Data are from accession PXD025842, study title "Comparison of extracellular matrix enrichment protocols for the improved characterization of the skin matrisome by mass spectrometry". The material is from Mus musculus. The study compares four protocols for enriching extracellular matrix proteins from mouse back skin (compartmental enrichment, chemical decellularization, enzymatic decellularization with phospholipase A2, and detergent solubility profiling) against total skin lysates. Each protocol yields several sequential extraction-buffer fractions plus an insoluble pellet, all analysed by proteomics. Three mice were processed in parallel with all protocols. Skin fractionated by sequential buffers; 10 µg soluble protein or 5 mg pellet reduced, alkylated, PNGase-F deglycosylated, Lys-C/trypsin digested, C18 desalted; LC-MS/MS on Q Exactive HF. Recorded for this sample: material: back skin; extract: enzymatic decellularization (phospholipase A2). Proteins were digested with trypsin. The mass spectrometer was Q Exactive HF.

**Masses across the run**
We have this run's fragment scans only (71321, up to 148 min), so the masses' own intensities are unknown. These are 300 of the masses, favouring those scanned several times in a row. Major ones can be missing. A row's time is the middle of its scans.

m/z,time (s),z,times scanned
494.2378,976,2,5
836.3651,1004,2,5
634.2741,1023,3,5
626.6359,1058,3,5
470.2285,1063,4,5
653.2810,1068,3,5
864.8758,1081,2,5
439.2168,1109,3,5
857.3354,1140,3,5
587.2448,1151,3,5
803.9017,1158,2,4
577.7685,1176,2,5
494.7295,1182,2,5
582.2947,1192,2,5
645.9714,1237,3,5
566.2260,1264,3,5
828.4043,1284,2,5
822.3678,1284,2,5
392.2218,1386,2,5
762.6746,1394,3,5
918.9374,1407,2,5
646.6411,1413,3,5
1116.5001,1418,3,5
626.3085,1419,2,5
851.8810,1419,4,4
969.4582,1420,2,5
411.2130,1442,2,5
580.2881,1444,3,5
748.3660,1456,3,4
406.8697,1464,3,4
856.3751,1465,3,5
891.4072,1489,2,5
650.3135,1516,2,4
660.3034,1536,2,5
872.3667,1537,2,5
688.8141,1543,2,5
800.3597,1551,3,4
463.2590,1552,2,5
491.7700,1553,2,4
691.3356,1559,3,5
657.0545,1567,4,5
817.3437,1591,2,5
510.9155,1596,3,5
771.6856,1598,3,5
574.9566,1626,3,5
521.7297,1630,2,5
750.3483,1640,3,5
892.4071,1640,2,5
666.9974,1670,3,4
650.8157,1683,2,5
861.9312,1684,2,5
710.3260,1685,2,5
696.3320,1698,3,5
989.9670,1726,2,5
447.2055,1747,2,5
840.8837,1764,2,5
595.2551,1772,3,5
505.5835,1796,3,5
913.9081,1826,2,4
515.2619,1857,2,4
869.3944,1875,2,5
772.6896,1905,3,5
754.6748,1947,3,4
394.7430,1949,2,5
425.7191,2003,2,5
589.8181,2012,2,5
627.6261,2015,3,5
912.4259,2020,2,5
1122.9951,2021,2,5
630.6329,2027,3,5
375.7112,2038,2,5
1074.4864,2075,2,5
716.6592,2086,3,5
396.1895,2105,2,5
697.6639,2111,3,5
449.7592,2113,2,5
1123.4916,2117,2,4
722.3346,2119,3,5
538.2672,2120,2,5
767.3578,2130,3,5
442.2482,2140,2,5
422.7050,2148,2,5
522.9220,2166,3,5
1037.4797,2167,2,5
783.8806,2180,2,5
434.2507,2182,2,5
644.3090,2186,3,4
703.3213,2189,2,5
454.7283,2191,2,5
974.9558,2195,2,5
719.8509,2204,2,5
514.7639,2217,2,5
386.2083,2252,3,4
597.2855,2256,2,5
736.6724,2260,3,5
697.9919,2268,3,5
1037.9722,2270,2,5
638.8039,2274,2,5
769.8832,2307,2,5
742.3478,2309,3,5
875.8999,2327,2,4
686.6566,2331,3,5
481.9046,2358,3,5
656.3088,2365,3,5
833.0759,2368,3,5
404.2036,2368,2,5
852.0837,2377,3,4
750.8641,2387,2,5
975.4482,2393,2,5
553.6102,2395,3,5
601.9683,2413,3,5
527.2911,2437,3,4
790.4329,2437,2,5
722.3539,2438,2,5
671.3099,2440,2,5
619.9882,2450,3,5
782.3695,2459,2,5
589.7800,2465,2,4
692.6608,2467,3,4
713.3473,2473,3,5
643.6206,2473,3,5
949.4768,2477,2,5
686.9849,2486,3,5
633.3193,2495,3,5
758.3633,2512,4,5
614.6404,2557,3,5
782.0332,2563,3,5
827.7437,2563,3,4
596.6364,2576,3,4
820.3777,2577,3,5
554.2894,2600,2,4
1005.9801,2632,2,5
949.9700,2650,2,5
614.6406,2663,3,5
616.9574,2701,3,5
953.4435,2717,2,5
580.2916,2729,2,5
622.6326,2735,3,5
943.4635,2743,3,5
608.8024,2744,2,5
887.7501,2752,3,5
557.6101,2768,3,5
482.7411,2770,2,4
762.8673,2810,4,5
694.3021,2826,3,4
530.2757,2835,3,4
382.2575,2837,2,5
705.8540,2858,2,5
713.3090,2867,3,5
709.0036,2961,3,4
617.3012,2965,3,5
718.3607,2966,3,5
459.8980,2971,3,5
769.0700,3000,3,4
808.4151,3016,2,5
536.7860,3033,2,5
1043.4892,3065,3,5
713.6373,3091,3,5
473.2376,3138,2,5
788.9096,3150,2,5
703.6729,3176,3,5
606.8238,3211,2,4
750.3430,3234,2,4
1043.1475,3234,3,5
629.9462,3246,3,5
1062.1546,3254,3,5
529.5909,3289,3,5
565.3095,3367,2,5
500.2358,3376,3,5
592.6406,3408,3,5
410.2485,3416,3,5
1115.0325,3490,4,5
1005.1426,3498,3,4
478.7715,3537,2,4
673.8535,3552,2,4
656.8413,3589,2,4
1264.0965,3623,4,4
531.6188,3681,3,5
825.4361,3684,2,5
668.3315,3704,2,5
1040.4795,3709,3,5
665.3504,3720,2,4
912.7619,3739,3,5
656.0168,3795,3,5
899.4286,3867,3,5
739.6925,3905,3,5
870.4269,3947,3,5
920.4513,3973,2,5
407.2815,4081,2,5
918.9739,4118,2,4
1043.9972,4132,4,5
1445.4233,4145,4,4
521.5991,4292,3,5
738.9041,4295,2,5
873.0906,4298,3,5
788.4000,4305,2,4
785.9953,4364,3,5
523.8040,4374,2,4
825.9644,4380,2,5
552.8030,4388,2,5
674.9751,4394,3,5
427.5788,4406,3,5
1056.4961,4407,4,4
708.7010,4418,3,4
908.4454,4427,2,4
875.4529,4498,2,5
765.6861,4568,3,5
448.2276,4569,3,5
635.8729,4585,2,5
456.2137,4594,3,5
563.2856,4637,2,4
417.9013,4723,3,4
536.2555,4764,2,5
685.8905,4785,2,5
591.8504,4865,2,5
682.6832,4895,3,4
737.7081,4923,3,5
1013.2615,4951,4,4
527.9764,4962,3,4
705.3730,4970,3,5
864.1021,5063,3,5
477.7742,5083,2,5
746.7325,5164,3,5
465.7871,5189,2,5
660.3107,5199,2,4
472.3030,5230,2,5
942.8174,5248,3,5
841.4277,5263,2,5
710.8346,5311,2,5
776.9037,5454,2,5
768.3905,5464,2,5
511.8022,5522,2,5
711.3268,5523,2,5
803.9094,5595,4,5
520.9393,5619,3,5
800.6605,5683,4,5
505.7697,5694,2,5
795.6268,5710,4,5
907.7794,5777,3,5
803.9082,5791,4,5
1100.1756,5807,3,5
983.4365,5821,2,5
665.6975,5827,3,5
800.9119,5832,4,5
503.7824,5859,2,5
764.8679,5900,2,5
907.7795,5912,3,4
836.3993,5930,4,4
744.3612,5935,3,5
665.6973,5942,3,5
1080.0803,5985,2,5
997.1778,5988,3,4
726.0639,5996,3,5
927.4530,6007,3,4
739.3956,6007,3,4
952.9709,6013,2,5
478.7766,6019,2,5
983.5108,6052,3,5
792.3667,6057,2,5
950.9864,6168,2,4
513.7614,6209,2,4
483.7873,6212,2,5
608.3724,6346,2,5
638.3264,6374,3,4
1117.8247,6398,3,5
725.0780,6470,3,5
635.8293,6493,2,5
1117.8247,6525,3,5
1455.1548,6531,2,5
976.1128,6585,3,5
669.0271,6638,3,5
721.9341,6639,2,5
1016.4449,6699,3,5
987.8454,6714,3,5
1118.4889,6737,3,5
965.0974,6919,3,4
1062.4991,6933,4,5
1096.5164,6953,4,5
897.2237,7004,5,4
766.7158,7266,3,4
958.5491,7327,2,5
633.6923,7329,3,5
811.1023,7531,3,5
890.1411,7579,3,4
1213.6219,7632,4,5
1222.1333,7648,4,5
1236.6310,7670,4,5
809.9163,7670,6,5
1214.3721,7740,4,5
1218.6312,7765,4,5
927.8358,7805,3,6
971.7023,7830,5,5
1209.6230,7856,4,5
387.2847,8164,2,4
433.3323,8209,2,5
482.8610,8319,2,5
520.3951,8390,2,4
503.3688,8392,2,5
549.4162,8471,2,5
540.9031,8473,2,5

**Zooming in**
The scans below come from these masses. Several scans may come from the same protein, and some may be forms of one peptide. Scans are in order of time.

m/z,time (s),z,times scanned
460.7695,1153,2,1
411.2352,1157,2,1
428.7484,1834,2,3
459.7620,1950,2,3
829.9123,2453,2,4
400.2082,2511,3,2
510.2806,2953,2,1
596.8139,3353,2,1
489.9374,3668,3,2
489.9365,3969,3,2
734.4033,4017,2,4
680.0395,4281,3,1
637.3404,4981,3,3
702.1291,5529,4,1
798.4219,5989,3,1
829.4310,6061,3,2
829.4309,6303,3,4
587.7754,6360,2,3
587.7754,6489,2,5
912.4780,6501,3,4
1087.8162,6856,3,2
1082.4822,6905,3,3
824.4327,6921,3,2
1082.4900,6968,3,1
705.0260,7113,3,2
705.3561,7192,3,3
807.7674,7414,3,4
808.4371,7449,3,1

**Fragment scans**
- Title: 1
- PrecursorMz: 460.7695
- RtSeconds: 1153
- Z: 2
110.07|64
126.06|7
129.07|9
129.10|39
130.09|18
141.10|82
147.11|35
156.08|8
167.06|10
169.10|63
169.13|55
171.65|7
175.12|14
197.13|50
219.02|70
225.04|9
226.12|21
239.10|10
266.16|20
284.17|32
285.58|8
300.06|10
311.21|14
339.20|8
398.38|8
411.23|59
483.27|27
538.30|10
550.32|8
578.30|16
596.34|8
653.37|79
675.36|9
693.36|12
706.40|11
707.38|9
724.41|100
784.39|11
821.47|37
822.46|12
Proposed sequence: VPAGLAQHK, high
From: Decorin (Dcn, P28654)
Peak assignments: {"724.41": "y7", "141.10": "internal-PA-CO", "653.37": "y6", "110.07": "immonium H", "169.10": "internal-PA", "411.23": "y8 2+", "169.13": "a2", "197.13": "b2", "129.10": "y1-H2O", "821.47": "y8", "147.11": "y1", "284.17": "y2", "483.27": "y4", "226.12": "internal-PAG", "266.16": "y2-H2O", "130.09": "y1-NH3", "538.30": "internal-PAGLAQ", "707.38": "y7-NH3", "129.07": "internal-AG", "339.20": "internal-PAGL"}

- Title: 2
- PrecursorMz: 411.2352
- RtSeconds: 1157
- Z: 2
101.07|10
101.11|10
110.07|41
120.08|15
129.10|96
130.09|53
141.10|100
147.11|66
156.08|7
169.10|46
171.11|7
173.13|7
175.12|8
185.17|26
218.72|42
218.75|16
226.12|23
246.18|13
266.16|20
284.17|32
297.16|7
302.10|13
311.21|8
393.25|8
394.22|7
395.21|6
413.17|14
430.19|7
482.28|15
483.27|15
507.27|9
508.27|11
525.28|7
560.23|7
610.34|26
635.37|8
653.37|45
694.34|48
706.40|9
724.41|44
Against scan 1, the neutral mass is about 99.07 Da lighter. Recurring here: scan 1's y1, y2, y4, y6 and y7.
Proposed sequence: PAGLAQHK, high
From: Decorin (Dcn, P28654)
Peak assignments: {"141.10": "a2", "129.10": "y1-H2O", "147.11": "y1", "130.09": "y1-NH3", "169.10": "b2", "653.37": "y6", "724.41": "y7", "110.07": "immonium H", "284.17": "y2", "226.12": "b3", "266.16": "y2-H2O", "483.27": "y4", "101.07": "immonium Q", "101.11": "immonium K", "171.11": "internal-GL", "394.22": "y3-H2O", "395.21": "y3-NH3"}

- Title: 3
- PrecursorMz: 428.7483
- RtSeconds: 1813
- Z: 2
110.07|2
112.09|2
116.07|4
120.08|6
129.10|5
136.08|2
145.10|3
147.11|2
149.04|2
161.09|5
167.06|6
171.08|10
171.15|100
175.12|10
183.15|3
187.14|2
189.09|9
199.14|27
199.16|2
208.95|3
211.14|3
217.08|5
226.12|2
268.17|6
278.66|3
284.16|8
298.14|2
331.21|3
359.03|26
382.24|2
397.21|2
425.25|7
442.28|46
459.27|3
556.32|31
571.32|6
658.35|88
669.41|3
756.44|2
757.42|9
Proposed sequence: VVSEPLGR, high
From: Deoxyribonuclease-1 (Dnase1, P49183)
Peak assignments: {"171.15": "a2", "658.35": "y6", "442.28": "y4", "199.14": "b2", "175.12": "y1", "189.09": "internal-SE-CO", "757.42": "y7", "425.25": "y4-NH3", "571.32": "y5", "268.17": "b3-H2O", "217.08": "internal-SE", "183.15": "internal-PL-CO", "211.14": "internal-PL", "112.09": "immonium R-NH3", "397.21": "b4-H2O"}

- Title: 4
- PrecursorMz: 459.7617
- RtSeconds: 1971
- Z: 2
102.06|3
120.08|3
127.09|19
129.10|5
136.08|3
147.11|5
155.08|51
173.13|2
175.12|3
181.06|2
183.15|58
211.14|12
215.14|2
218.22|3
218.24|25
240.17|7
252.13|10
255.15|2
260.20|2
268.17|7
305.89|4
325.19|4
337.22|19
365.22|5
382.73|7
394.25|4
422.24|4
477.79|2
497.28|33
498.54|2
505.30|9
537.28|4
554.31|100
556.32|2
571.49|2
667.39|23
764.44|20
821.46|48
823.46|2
Proposed sequence: PGPIGPAGPR, fairly high; GPLPLEHR, very low
More than one peptide fits the precursor and some of the fragments.
Peak assignments under the best match: {"554.31": "y6", "183.15": "internal-PI-CO", "155.08": "b2", "821.46": "y9", "497.28": "y5", "667.39": "y7", "764.44": "y8", "127.09": "a2", "337.22": "a4", "211.14": "internal-PI", "252.13": "b3", "382.73": "y8 2+", "268.17": "internal-GPI", "365.22": "b4", "394.25": "a5", "537.28": "y6-NH3", "422.24": "b5", "325.19": "internal-GPIG", "175.12": "y1", "255.15": "y2-NH3"}

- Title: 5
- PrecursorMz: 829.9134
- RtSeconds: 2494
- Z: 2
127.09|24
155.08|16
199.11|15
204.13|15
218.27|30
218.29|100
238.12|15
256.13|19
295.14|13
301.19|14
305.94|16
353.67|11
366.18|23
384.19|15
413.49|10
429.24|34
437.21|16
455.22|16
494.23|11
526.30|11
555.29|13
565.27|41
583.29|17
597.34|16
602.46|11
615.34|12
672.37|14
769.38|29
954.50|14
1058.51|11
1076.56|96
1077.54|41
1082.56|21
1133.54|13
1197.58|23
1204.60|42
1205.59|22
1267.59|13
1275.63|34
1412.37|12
Proposed sequence: unassigned

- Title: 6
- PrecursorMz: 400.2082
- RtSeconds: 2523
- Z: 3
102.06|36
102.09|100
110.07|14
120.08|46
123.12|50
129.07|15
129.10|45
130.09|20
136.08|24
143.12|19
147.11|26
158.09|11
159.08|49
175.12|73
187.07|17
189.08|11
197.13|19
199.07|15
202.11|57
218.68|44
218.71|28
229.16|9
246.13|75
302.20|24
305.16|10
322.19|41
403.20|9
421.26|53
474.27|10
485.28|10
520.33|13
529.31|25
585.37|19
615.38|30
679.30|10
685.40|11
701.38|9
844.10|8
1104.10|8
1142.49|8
Proposed sequence: KYEEEVVFR, high
From: Keratin, type II cuticular Hb4 (Krt84, Q99M73) (or a close relative)
Peak assignments: {"175.12": "y1", "421.26": "y3", "120.08": "immonium F", "322.19": "y2", "102.06": "immonium E", "136.08": "immonium Y", "520.33": "y4", "158.09": "y1-NH3", "679.30": "b5", "305.16": "y2-NH3", "403.20": "b3-H2O"}

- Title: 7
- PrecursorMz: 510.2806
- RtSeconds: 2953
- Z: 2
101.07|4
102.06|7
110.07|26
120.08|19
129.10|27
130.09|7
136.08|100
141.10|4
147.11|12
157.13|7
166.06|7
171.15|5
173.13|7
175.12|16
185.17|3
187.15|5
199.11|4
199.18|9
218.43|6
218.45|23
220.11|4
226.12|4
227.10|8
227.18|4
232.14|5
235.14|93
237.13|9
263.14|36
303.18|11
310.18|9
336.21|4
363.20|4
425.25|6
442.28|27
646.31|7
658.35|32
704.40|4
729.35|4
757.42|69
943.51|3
Compared with scan 3, the neutral mass is about 163.06 Da heavier. The peaks in common include that scan's y1, y4, y6 and y7.
Proposed sequence: YVVSEPLGR, high
From: Deoxyribonuclease-1 (Dnase1, P49183)
Peak assignments: {"136.08": "immonium Y", "235.14": "a2", "757.42": "y7", "263.14": "b2", "658.35": "y6", "442.28": "y4", "175.12": "y1", "227.10": "internal-EP", "102.06": "immonium E", "425.25": "y4-NH3", "232.14": "y2", "199.11": "internal-EP-CO"}

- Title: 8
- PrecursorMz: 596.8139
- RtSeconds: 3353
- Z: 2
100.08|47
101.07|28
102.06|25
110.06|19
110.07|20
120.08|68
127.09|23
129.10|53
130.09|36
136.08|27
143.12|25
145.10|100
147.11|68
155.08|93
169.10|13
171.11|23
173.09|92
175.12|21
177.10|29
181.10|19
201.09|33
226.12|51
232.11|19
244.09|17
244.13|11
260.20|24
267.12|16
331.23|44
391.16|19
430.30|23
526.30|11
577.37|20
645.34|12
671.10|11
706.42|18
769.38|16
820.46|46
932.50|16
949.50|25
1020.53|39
Proposed sequence: ATAENEFVALK, medium; TAAENEFVALK, very low
More than one peptide fits the precursor and some of the fragments.
Peak assignments under the best match: {"145.10": "a2", "155.08": "b2-H2O", "173.09": "b2", "147.11": "y1", "120.08": "immonium F", "129.10": "y1-H2O", "226.12": "b3-H2O", "820.46": "y7", "331.23": "y3", "1020.53": "y9", "130.09": "y1-NH3", "201.09": "internal-AE", "949.50": "y8", "143.12": "internal-VA-CO", "102.06": "immonium E", "260.20": "y2", "430.30": "y4", "171.11": "internal-VA", "577.37": "y5", "391.16": "internal-NEF", "706.42": "y6", "244.09": "internal-EN", "244.13": "b3"}

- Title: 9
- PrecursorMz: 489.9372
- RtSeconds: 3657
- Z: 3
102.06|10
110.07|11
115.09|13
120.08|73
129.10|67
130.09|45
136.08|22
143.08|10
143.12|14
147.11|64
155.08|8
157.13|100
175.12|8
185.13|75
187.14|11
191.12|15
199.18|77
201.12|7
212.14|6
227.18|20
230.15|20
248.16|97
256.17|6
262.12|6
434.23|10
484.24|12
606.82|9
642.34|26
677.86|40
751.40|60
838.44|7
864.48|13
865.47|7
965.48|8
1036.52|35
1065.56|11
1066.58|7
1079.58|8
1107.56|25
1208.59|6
Proposed sequence: IAAFNIRTFGETK, high
From: Deoxyribonuclease-1 (Dnase1, P49183)
Peak assignments: {"157.13": "a2", "248.16": "y2", "185.13": "b2", "120.08": "immonium F", "129.10": "y1-H2O", "147.11": "y1", "130.09": "y1-NH3", "677.86": "y12 2+", "642.34": "y11 2+", "230.15": "y2-H2O", "115.09": "internal-AA-CO", "1065.56": "y9", "434.23": "y4", "102.06": "immonium E", "143.08": "internal-AA", "606.82": "y10 2+", "838.44": "y7", "256.17": "b3", "262.12": "internal-FN"}

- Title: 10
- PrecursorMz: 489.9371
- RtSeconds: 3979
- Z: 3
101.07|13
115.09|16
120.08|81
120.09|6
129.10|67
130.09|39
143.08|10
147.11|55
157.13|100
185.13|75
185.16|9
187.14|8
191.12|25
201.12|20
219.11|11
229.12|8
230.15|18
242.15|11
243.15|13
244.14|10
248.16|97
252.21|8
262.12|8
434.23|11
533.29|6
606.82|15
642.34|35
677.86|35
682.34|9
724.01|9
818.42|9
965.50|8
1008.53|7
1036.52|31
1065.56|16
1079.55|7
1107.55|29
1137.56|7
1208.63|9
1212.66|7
The same precursor as scan 9, but 5 min later. Recurring here: that scan's b2, y1, y2, y4, y9, y10 2+, y11 2+ and y12 2+.
Proposed sequence: IAAFNIRTFGETK, high
From: Deoxyribonuclease-1 (Dnase1, P49183)
Peak assignments: {"157.13": "a2", "248.16": "y2", "120.08": "immonium F", "185.13": "b2", "129.10": "y1-H2O", "147.11": "y1", "130.09": "y1-NH3", "642.34": "y11 2+", "677.86": "y12 2+", "191.12": "internal-AF-CO", "230.15": "y2-H2O", "1065.56": "y9", "115.09": "internal-AA-CO", "606.82": "y10 2+", "219.11": "internal-AF", "434.23": "y4", "143.08": "internal-AA", "682.34": "y6", "262.12": "internal-FN", "533.29": "y9 2+"}

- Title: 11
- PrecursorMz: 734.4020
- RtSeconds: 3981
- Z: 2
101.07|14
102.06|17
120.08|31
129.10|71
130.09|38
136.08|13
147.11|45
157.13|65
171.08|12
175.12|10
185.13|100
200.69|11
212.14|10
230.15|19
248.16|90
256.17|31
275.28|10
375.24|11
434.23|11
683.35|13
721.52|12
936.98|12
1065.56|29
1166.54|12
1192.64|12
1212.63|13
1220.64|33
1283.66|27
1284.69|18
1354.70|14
Same neutral mass as scan 10, at another charge and at about the same time. Recurring here: that scan's b2, y1, y2, y4 and y9.
Proposed sequence: IAAFNIRTFGETK, high
From: Deoxyribonuclease-1 (Dnase1, P49183)
Peak assignments: {"185.13": "b2", "248.16": "y2", "129.10": "y1-H2O", "157.13": "a2", "147.11": "y1", "130.09": "y1-NH3", "1220.64": "b11", "120.08": "immonium F", "256.17": "b3", "1065.56": "y9", "1283.66": "y11", "230.15": "y2-H2O", "102.06": "immonium E", "1354.70": "y12", "1212.63": "y10", "434.23": "y4"}

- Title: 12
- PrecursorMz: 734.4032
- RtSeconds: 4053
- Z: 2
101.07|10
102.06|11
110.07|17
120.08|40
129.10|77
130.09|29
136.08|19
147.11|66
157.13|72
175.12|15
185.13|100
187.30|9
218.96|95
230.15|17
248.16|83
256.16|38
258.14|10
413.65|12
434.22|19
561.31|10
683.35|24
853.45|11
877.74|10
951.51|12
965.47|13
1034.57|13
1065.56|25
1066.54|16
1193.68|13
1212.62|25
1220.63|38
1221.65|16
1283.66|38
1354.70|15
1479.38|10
Same neutral mass as scan 9, in a different charge state, but 7 min later. The peaks in common include scan 9's b2, b3, y1, y2, y4 and y9.
Proposed sequence: IAAFNIRTFGETK, high
From: Deoxyribonuclease-1 (Dnase1, P49183)
Peak assignments: {"185.13": "b2", "248.16": "y2", "129.10": "y1-H2O", "157.13": "a2", "147.11": "y1", "120.08": "immonium F", "256.16": "b3", "1220.63": "b11", "1283.66": "y11", "130.09": "y1-NH3", "1065.56": "y9", "1212.62": "y10", "434.22": "y4", "230.15": "y2-H2O", "1354.70": "y12", "1034.57": "b9", "951.51": "y8", "102.06": "immonium E"}

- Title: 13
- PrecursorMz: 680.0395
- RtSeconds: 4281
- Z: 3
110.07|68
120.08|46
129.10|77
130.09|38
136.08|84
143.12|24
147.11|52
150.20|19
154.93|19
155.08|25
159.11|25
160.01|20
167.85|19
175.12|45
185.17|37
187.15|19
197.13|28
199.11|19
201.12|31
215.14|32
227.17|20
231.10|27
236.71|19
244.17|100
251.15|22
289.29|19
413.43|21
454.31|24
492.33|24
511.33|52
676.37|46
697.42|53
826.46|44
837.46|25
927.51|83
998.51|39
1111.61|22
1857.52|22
Proposed sequence: KLHINYNN[Deamidated]LTESVGPLPK, low; KLHINYN[Deamidated]NLTESVGPLPK, very low; KLHIN[Deamidated]YNNLTESVGPLPK, very low
From: Lumican (Lum, P51885)
Peak assignments under the best match: {"244.17": "y2", "136.08": "immonium Y", "927.51": "y9", "129.10": "y1-H2O", "110.07": "immonium H", "697.42": "y7", "511.33": "y5", "147.11": "y1", "826.46": "y8", "998.51": "b8", "130.09": "y1-NH3", "215.14": "internal-LT", "197.13": "internal-LT-H2O", "231.10": "internal-TE", "155.08": "internal-GP", "454.31": "y4", "492.33": "b4", "251.15": "internal-LH", "187.15": "internal-LT-CO"}

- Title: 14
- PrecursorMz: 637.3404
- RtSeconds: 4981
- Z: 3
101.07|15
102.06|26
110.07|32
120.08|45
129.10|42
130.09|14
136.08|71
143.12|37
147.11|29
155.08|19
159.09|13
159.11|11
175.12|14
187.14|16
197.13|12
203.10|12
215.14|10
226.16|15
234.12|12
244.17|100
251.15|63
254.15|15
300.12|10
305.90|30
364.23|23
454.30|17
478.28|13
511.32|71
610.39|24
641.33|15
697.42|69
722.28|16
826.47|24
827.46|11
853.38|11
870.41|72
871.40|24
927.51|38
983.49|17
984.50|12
Proposed sequence: LHINYNN[Deamidated]LTESVGPLPK, low; LHINYN[Deamidated]NLTESVGPLPK, very low
From: Lumican (Lum, P51885)
Peak assignments under the best match: {"244.17": "y2", "870.41": "b7", "136.08": "immonium Y", "511.32": "y5", "697.42": "y7", "251.15": "b2", "129.10": "y1-H2O", "927.51": "y9", "110.07": "immonium H", "147.11": "y1", "102.06": "immonium E", "610.39": "y6", "826.47": "y8", "364.23": "b3", "155.08": "internal-GP", "983.49": "b8", "454.30": "y4", "187.14": "internal-LT-CO", "226.16": "y2-H2O", "254.15": "internal-VGP", "641.33": "b5", "130.09": "y1-NH3", "478.28": "b4", "197.13": "internal-LT-H2O", "853.38": "b7-NH3", "215.14": "internal-LT"}

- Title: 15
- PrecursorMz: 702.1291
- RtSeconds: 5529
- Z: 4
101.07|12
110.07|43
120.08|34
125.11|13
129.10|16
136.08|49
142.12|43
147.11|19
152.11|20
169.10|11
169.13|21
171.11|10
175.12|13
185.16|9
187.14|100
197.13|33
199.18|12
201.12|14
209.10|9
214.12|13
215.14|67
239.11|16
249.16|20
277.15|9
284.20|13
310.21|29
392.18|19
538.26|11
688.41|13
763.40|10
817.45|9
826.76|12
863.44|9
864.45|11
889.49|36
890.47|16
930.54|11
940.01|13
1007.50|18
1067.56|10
Proposed sequence: LTLYDIAHTPGVAADLSHIETRANVK, fairly high
From: Malate dehydrogenase, mitochondrial (Mdh2, P08249)
Peak assignments: {"187.14": "a2", "215.14": "b2", "136.08": "immonium Y", "110.07": "immonium H", "889.49": "y17 2+", "197.13": "b2-H2O", "310.21": "b3-H2O", "249.16": "internal-LY-CO", "147.11": "y1", "392.18": "internal-LYD", "239.11": "internal-HT", "129.10": "y1-H2O", "201.12": "internal-LS", "214.12": "internal-NV", "940.01": "y18 2+", "688.41": "y6", "826.76": "y23 3+", "930.54": "y8", "864.45": "y24 3+", "171.11": "internal-VA", "209.10": "internal-AH", "277.15": "internal-LY", "817.45": "y7"}

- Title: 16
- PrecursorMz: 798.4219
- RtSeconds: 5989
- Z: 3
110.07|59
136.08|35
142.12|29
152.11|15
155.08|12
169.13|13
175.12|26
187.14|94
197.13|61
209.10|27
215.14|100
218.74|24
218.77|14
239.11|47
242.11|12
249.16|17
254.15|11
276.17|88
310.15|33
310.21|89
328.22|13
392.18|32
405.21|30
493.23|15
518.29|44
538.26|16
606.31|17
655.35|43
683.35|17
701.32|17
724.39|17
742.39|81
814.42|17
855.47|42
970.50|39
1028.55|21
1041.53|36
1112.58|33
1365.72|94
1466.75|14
Against scan 15, the neutral mass is about 412.24 Da lighter. Shared peaks include scan 15's b2. Shifted by that mass: scan 15's y6 to 276.17 (y2 here), y7 to 405.21 (y3 here), y8 to 518.29 (y4 here).
Proposed sequence: LTLYDIAHTPGVAADLSHIETR, high
From: Malate dehydrogenase, mitochondrial (Mdh2, P08249)
Peak assignments: {"215.14": "b2", "187.14": "a2", "1365.72": "y13", "310.21": "b3-H2O", "276.17": "y2", "742.39": "y6", "197.13": "b2-H2O", "110.07": "immonium H", "239.11": "internal-HT", "518.29": "y4", "655.35": "y5", "855.47": "y7", "970.50": "y8", "1041.53": "y9", "136.08": "immonium Y", "310.15": "internal-AHT", "1112.58": "y10", "392.18": "internal-LYD", "405.21": "y3", "209.10": "internal-AH", "175.12": "y1", "1028.55": "b9", "606.31": "b5", "493.23": "internal-TLYD", "328.22": "b3", "155.08": "internal-PG", "254.15": "internal-PGV"}

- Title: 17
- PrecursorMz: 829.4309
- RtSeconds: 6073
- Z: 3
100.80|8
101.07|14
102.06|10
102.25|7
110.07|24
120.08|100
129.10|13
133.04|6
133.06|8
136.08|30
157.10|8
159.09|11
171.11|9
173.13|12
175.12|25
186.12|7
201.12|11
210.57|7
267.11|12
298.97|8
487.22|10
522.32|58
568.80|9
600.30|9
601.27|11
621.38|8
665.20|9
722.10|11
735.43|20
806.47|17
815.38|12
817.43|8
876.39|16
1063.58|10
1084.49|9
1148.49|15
Proposed sequence: LGLSFNSITVM[Oxidation]EN[Deamidated]GSLANVPHLR, medium; LGLSFN[Deamidated]SITVM[Oxidation]ENGSLANVPHLR, very low
From: Decorin (Dcn, P28654)
Peak assignments under the best match: {"120.08": "immonium F", "522.32": "y4", "175.12": "y1", "110.07": "immonium H", "735.43": "y6", "806.47": "y7", "173.13": "internal-LS-CO", "201.12": "internal-LS", "102.06": "immonium E", "171.11": "b2", "621.38": "y5"}

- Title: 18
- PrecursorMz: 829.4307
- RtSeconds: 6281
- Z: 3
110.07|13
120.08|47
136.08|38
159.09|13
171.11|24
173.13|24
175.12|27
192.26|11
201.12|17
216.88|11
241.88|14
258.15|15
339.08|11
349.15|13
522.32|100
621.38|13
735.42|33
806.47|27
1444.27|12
Proposed sequence: LGLSFNSITVM[Oxidation]EN[Deamidated]GSLANVPHLR, medium; LGLSFN[Deamidated]SITVM[Oxidation]ENGSLANVPHLR, very low
From: Decorin (Dcn, P28654)
Peak assignments under the best match: {"522.32": "y4", "120.08": "immonium F", "735.42": "y6", "175.12": "y1", "806.47": "y7", "171.11": "b2", "173.13": "internal-LS-CO", "201.12": "internal-LS", "258.15": "internal-GLS", "349.15": "internal-SFN", "110.07": "immonium H", "621.38": "y5"}

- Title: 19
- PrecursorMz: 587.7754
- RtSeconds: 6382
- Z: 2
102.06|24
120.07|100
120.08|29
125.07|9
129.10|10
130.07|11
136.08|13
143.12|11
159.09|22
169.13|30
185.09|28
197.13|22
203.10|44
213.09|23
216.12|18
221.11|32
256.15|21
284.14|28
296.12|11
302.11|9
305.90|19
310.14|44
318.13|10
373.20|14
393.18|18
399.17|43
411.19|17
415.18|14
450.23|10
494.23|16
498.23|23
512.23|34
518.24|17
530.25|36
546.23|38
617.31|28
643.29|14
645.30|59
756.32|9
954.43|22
Proposed sequence: VPWDFPPDTT, high
From: Decorin (Dcn, P28654)
Peak assignments: {"120.07": "y1", "645.30": "b5", "310.14": "internal-PPD", "203.10": "y2-H2O", "399.17": "internal-PWD", "546.23": "internal-PWDF", "530.25": "y5", "512.23": "y5-H2O", "221.11": "y2", "169.13": "a2", "120.08": "immonium F", "185.09": "internal-PD-CO", "617.31": "a5", "284.14": "internal-PW", "102.06": "y1-H2O", "213.09": "internal-PD", "498.23": "b4", "159.09": "immonium W", "197.13": "b2", "954.43": "b8", "256.15": "internal-PW-CO", "411.19": "internal-PPDT", "415.18": "y4-H2O", "643.29": "internal-PWDFP", "318.13": "y3-H2O", "302.11": "internal-WD"}

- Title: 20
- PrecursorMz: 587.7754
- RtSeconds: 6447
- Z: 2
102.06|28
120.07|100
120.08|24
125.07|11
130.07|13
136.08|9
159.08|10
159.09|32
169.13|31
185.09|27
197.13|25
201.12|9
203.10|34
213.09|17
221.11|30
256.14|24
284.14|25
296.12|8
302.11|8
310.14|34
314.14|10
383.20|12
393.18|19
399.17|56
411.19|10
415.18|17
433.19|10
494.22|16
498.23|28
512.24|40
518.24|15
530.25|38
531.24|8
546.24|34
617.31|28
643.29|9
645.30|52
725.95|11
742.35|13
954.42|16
Same precursor as scan 19. Recurring here: that scan's b2, b4, b5, y1, y2 and y5.
Proposed sequence: VPWDFPPDTT, high
From: Decorin (Dcn, P28654)
Peak assignments: {"120.07": "y1", "399.17": "internal-PWD", "645.30": "b5", "512.24": "y5-H2O", "530.25": "y5", "546.24": "internal-PWDF", "203.10": "y2-H2O", "310.14": "internal-PPD", "159.09": "immonium W", "169.13": "a2", "221.11": "y2", "102.06": "y1-H2O", "617.31": "a5", "498.23": "b4", "185.09": "internal-PD-CO", "284.14": "internal-PW", "197.13": "b2", "120.08": "immonium F", "256.14": "internal-PW-CO", "213.09": "internal-PD", "415.18": "y4-H2O", "742.35": "b6", "433.19": "y4", "314.14": "internal-PDT", "411.19": "internal-PPDT", "643.29": "internal-PWDFP", "302.11": "internal-WD", "296.12": "internal-PDT-H2O"}

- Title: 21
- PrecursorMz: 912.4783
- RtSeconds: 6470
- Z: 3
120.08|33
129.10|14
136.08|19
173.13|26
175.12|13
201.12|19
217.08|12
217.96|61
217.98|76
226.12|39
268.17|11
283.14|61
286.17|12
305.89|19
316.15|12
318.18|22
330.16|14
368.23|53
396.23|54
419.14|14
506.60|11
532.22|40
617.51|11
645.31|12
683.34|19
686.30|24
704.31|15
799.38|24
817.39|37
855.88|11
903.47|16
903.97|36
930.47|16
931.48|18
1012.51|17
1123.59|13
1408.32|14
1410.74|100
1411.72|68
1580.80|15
Proposed sequence: ISDTN[Deamidated]ITAIPQGLPTSLTEVHLDGNK, fairly high
From: Decorin (Dcn, P28654)
Peak assignments: {"1410.74": "y13", "283.14": "internal-PQG", "396.23": "internal-IPQG", "532.22": "b5", "817.39": "b8", "173.13": "a2", "799.38": "b8-H2O", "318.18": "y3", "683.34": "y6", "201.12": "b2", "931.48": "b9 isotope", "1012.51": "y9", "903.47": "y17 2+", "930.47": "b9", "419.14": "internal-SDTN[Deamidated]", "330.16": "internal-TN[Deamidated]I", "129.10": "y1-H2O", "286.17": "internal-ITA", "645.31": "b6", "316.15": "b3"}

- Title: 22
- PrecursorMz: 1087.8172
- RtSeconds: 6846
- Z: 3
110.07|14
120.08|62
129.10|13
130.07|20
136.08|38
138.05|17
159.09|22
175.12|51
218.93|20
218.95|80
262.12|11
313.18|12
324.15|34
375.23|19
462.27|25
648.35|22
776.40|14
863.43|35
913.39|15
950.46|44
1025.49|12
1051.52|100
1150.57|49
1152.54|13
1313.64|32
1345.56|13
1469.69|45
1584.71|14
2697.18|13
Proposed sequence: WGLEDIM[Oxidation]FMGDFNAGC[Carbamidomethyl]SYVTSSQWSSIR as its M+1 isotope, low; WGLEDIMFM[Oxidation]GDFNAGC[Carbamidomethyl]SYVTSSQWSSIR as its M+1 isotope, very low
The site of the modification is ambiguous.
From: Deoxyribonuclease-1 (Dnase1, P49183)
Peak assignments under the best match: {"1051.52": "y9", "120.08": "immonium F", "175.12": "y1", "1150.57": "y10", "950.46": "y8", "136.08": "immonium Y", "863.43": "y7", "1313.64": "y11", "462.27": "y4", "648.35": "y5", "159.09": "immonium W", "375.23": "y3", "776.40": "y6", "262.12": "internal-FN"}

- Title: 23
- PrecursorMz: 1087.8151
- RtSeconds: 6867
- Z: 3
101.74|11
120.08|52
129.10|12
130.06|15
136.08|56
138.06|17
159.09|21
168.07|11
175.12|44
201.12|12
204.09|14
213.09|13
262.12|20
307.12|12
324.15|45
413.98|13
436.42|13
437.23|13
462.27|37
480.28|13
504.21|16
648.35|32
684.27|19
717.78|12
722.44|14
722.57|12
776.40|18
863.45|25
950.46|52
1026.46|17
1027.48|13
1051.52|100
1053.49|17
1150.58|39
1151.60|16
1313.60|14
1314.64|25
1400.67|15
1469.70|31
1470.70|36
Proposed sequence: WGLEDIM[Oxidation]FMGDFNAGC[Carbamidomethyl]SYVTSSQWSSIR as its M+1 isotope, low; WGLEDIMFM[Oxidation]GDFNAGC[Carbamidomethyl]SYVTSSQWSSIR as its M+1 isotope, very low
The site of the modification is ambiguous.
From: Deoxyribonuclease-1 (Dnase1, P49183)
Peak assignments under the best match: {"1051.52": "y9", "136.08": "immonium Y", "950.46": "y8", "120.08": "immonium F", "175.12": "y1", "1150.58": "y10", "462.27": "y4", "648.35": "y5", "863.45": "y7", "159.09": "immonium W", "262.12": "internal-FN", "776.40": "y6", "1400.67": "y12", "201.12": "internal-VT"}

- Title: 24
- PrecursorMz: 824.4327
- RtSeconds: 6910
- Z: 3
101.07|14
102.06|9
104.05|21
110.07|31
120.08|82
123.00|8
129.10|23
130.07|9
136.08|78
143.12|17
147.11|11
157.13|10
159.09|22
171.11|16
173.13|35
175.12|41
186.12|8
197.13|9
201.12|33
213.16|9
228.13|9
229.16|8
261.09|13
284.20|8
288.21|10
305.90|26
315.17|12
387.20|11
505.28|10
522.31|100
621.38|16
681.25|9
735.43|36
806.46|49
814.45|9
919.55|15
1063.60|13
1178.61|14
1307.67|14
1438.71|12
Proposed sequence: LGLSFNSITVMEN[Deamidated]GSLANVPHLR as its M+1 isotope, fairly high
From: Decorin (Dcn, P28654)
Peak assignments: {"522.31": "y4", "120.08": "immonium F", "806.46": "y7", "175.12": "y1", "735.43": "y6", "173.13": "internal-LS-CO", "201.12": "internal-LS", "110.07": "immonium H", "104.05": "immonium M", "143.12": "a2", "621.38": "y5", "171.11": "b2", "919.55": "y8", "1307.67": "y12", "1178.61": "y11", "261.09": "internal-ME", "1063.60": "y10", "1438.71": "y13", "315.17": "internal-NSI", "288.21": "y2", "505.28": "y4-NH3", "814.45": "b8-H2O", "102.06": "immonium E", "197.13": "internal-VP", "284.20": "b3"}

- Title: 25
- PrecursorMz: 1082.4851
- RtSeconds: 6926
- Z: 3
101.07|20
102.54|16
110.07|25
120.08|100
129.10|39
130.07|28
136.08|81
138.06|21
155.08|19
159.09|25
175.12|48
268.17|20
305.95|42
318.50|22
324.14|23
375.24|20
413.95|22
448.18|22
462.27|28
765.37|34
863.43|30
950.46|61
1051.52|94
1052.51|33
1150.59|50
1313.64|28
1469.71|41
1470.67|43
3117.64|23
Proposed sequence: WGLEDIMFMGDFNAGC[Carbamidomethyl]SYVTSSQWSSIR as its M+1 isotope, fairly high
From: Deoxyribonuclease-1 (Dnase1, P49183)
Peak assignments: {"120.08": "immonium F", "1051.52": "y9", "136.08": "immonium Y", "950.46": "y8", "1150.59": "y10", "175.12": "y1", "863.43": "y7", "1313.64": "y11", "462.27": "y4", "159.09": "immonium W", "375.24": "y3", "101.07": "immonium Q"}

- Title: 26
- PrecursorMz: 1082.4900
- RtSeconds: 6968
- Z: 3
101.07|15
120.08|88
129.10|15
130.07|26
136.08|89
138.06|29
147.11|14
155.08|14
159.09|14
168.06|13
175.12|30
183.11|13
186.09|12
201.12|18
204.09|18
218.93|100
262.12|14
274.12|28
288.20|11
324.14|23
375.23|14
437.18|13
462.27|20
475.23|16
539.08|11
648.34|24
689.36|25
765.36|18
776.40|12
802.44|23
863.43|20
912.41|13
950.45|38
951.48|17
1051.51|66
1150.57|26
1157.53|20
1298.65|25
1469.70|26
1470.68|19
Proposed sequence: WGLEDIMFMGDFNAGC[Carbamidomethyl]SYVTSSQWSSIR as its M+1 isotope, medium; WGLEDIMFMGDFN[Deamidated]AGC[Carbamidomethyl]SYVTSSQWSSIR, very low
The extra dalton could be deamidation or an isotope peak.
From: Deoxyribonuclease-1 (Dnase1, P49183)
Peak assignments under the best match: {"136.08": "immonium Y", "120.08": "immonium F", "1051.51": "y9", "950.45": "y8", "175.12": "y1", "1150.57": "y10", "648.34": "y5", "462.27": "y4", "863.43": "y7", "201.12": "internal-VT", "101.07": "immonium Q", "375.23": "y3", "262.12": "internal-FN", "159.09": "immonium W", "183.11": "internal-VT-H2O", "776.40": "y6", "288.20": "y2"}

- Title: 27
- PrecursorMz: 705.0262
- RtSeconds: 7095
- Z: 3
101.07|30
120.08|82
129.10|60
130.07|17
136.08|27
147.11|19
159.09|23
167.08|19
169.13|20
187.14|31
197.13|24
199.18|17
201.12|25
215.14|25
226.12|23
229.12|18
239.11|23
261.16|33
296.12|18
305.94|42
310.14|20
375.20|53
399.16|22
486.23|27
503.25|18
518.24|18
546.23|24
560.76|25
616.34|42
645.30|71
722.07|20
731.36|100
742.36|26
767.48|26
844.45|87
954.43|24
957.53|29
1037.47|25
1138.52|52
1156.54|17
Compared with scan 19, this peptide measures about 938.52 Da heavier. The peaks in common include scan 19's b2, b5 and b8.
Proposed sequence: VPWDFPPDTTLLDLQNNK, high
From: Decorin (Dcn, P28654)
Peak assignments: {"731.36": "y6", "844.45": "y7", "120.08": "immonium F", "645.30": "b5", "129.10": "y1-H2O", "375.20": "y3", "1138.52": "b10-H2O", "616.34": "y5", "261.16": "y2", "187.14": "internal-TL-CO", "101.07": "immonium Q", "957.53": "y8", "486.23": "y4-NH3", "742.36": "b6", "201.12": "internal-LD-CO", "215.14": "internal-TL", "1037.47": "b9-H2O", "546.23": "internal-PWDF", "954.43": "b8", "197.13": "b2", "159.09": "immonium W", "399.16": "internal-PWD", "169.13": "a2", "310.14": "internal-PPD", "147.11": "y1", "503.25": "y4", "229.12": "internal-LD", "1156.54": "b10"}

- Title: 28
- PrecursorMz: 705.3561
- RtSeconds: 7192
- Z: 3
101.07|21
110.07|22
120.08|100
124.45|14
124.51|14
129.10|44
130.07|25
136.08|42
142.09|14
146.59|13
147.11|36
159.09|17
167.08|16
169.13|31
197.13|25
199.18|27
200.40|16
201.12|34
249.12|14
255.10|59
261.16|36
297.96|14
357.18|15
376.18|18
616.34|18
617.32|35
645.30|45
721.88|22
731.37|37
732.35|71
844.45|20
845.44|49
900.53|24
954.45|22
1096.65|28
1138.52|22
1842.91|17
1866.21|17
Against scan 27, this peptide measures about 0.99 Da heavier. The peaks in common include that scan's b2, b5, b8, y1 and y2. Shifted by that mass: scan 27's y3 to 376.18, y5 to 617.32, y6 to 732.35, y7 to 845.44.
Proposed sequence: VPWDFPPDTTLLDLQN[Deamidated]NK, fairly high; VPWDFPPDTTLLDLQNN[Deamidated]K, very low
The site of the modification is ambiguous.
From: Decorin (Dcn, P28654)
Peak assignments under the best match: {"120.08": "immonium F", "732.35": "y6", "845.44": "y7", "645.30": "b5", "129.10": "y1-H2O", "147.11": "y1", "261.16": "y2", "617.32": "y5", "169.13": "a2", "197.13": "b2", "1138.52": "b10-H2O", "954.45": "b8", "101.07": "immonium Q", "376.18": "y3", "159.09": "immonium W", "357.18": "internal-DLQ"}

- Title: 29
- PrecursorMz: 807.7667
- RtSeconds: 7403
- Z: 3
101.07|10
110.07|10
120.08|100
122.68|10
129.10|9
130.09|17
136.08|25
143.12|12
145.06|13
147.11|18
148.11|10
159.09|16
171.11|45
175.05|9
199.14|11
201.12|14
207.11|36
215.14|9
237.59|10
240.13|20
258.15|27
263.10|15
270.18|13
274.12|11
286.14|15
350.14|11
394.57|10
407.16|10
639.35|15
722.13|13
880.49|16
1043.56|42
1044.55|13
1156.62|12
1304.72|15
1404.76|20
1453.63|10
Proposed sequence: LGSFDGLVN[Deamidated]LTFIYLQHNQLK, fairly high
From: Lumican (Lum, P51885)
Peak assignments: {"120.08": "immonium F", "171.11": "b2", "1043.56": "y8", "258.15": "b3", "136.08": "immonium Y", "240.13": "b3-H2O", "1404.76": "y11", "147.11": "y1", "130.09": "y1-NH3", "880.49": "y7", "263.10": "internal-FD", "639.35": "y5", "286.14": "internal-DGL", "270.18": "internal-GLV", "145.06": "internal-GS", "143.12": "a2", "350.14": "internal-SFD", "110.07": "immonium H", "101.07": "immonium Q", "215.14": "internal-LT", "129.10": "y1-H2O"}

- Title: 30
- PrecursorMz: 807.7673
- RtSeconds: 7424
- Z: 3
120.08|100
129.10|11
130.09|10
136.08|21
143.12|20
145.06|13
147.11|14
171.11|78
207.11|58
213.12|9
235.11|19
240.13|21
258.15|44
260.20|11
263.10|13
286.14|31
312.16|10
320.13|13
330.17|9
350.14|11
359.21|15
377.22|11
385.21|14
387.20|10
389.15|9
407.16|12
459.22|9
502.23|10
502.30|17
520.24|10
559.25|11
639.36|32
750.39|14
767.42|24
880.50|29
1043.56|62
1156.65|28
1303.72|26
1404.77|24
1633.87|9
Same precursor as scan 29 and at about the same time. Shared peaks include that scan's b2, b3, y1, y5, y7, y8 and y11.
Proposed sequence: LGSFDGLVN[Deamidated]LTFIYLQHNQLK, fairly high
From: Lumican (Lum, P51885)
Peak assignments: {"120.08": "immonium F", "171.11": "b2", "1043.56": "y8", "207.11": "internal-SF-CO", "258.15": "b3", "639.36": "y5", "286.14": "internal-DGL", "880.50": "y7", "1156.65": "y9", "1303.72": "y10", "1404.77": "y11", "767.42": "y6", "136.08": "immonium Y", "240.13": "b3-H2O", "143.12": "a2", "235.11": "internal-SF", "502.30": "y4", "147.11": "y1", "385.21": "internal-DGLV", "750.39": "y6-NH3", "263.10": "internal-FD", "320.13": "internal-FDG", "145.06": "internal-GS", "407.16": "internal-GSFD", "260.20": "y2", "350.14": "internal-SFD", "129.10": "y1-H2O", "559.25": "b6-H2O", "520.24": "b5", "387.20": "b4-H2O", "502.23": "b5-H2O", "130.09": "y1-NH3", "312.16": "internal-N[Deamidated]LT-H2O", "330.17": "internal-N[Deamidated]LT"}

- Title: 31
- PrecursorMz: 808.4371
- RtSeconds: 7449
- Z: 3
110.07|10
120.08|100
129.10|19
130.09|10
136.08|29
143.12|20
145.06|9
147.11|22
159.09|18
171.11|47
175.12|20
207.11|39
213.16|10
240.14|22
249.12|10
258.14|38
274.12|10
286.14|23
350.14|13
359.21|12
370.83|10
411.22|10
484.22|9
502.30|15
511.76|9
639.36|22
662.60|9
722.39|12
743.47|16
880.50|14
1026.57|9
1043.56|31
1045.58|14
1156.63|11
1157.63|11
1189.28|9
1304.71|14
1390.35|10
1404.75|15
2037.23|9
Proposed sequence: LGSFDGLVN[Deamidated]LTFIYLQHNQLK as its M+2 isotope, medium; LGSFDGLVNLTFIYLQHNQLK as its M+3 isotope, very low
The extra dalton could be deamidation or an isotope peak.
From: Lumican (Lum, P51885)
Peak assignments under the best match: {"120.08": "immonium F", "171.11": "b2", "258.14": "b3", "1043.56": "y8", "136.08": "immonium Y", "286.14": "internal-DGL", "240.14": "b3-H2O", "147.11": "y1", "639.36": "y5", "143.12": "a2", "129.10": "y1-H2O", "502.30": "y4", "1404.75": "y11", "880.50": "y7", "350.14": "internal-SFD", "1157.63": "y9 isotope", "1156.63": "y9", "130.09": "y1-NH3", "249.12": "internal-TF", "213.16": "internal-LV", "110.07": "immonium H", "145.06": "internal-GS"}

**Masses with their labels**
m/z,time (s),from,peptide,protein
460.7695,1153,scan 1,VPAGLAQHK,Dcn
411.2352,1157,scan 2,PAGLAQHK,Dcn
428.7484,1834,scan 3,VVSEPLGR,Dnase1
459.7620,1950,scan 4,PGPIGPAGPR,-
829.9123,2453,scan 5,unassigned,-
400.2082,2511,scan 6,KYEEEVVFR,Krt84 (or a close relative)
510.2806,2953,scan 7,YVVSEPLGR,Dnase1
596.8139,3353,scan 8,ATAENEFVALK (uncertain),-
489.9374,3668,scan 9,IAAFNIRTFGETK,Dnase1
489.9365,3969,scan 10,IAAFNIRTFGETK,Dnase1
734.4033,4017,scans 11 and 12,IAAFNIRTFGETK,Dnase1
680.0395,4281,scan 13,KLHINYNN[Deamidated]LTESVGPLPK (uncertain),Lum
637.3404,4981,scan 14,LHINYNN[Deamidated]LTESVGPLPK (uncertain),Lum
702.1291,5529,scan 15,LTLYDIAHTPGVAADLSHIETRANVK,Mdh2
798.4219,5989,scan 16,LTLYDIAHTPGVAADLSHIETR,Mdh2
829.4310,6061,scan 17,LGLSFNSITVM[Oxidation]EN[Deamidated]GSLANVPHLR (uncertain),Dcn
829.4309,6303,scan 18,LGLSFNSITVM[Oxidation]EN[Deamidated]GSLANVPHLR (uncertain),Dcn
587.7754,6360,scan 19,VPWDFPPDTT,Dcn
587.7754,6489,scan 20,VPWDFPPDTT,Dcn
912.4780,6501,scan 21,ISDTN[Deamidated]ITAIPQGLPTSLTEVHLDGNK,Dcn
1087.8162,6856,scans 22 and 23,WGLEDIM[Oxidation]FMGDFNAGC[Carbamidomethyl]SYVTSSQWSSIR as its M+1 isotope (site uncertain),Dnase1
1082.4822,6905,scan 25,WGLEDIMFMGDFNAGC[Carbamidomethyl]SYVTSSQWSSIR as its M+1 isotope,Dnase1
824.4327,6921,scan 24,LGLSFNSITVMEN[Deamidated]GSLANVPHLR as its M+1 isotope,Dcn
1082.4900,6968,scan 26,WGLEDIMFMGDFNAGC[Carbamidomethyl]SYVTSSQWSSIR as its M+1 isotope (uncertain),Dnase1
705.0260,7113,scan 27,VPWDFPPDTTLLDLQNNK,Dcn
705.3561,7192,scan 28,VPWDFPPDTTLLDLQN[Deamidated]NK (site uncertain),Dcn
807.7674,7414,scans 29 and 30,LGSFDGLVN[Deamidated]LTFIYLQHNQLK,Lum
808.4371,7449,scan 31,LGSFDGLVN[Deamidated]LTFIYLQHNQLK as its M+2 isotope (uncertain),Lum

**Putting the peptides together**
- Scans 1, 2, 17, 18, 19, 20, 21, 24, 27 and 28: 6 peptides of Decorin (Dcn, P28654). These scans cover residues 70-87, 202-227, 245-267 and 279-287 of its 354 residues.
- Scans 3, 7, 9, 10, 11, 12, 22, 23, 25 and 26: 4 peptides of Deoxyribonuclease-1 (Dnase1, P49183). These scans cover residues 25-37, 87-95 and 180-207 of its 284 residues.
- Scans 13, 14, 29, 30 and 31: 3 peptides of Lumican (Lum, P51885). These scans cover residues 120-137 and 152-172 of its 338 residues.
- Scans 15 and 16: 2 peptides of Malate dehydrogenase, mitochondrial (Mdh2, P08249). These scans cover residues 53-78 of its 338 residues.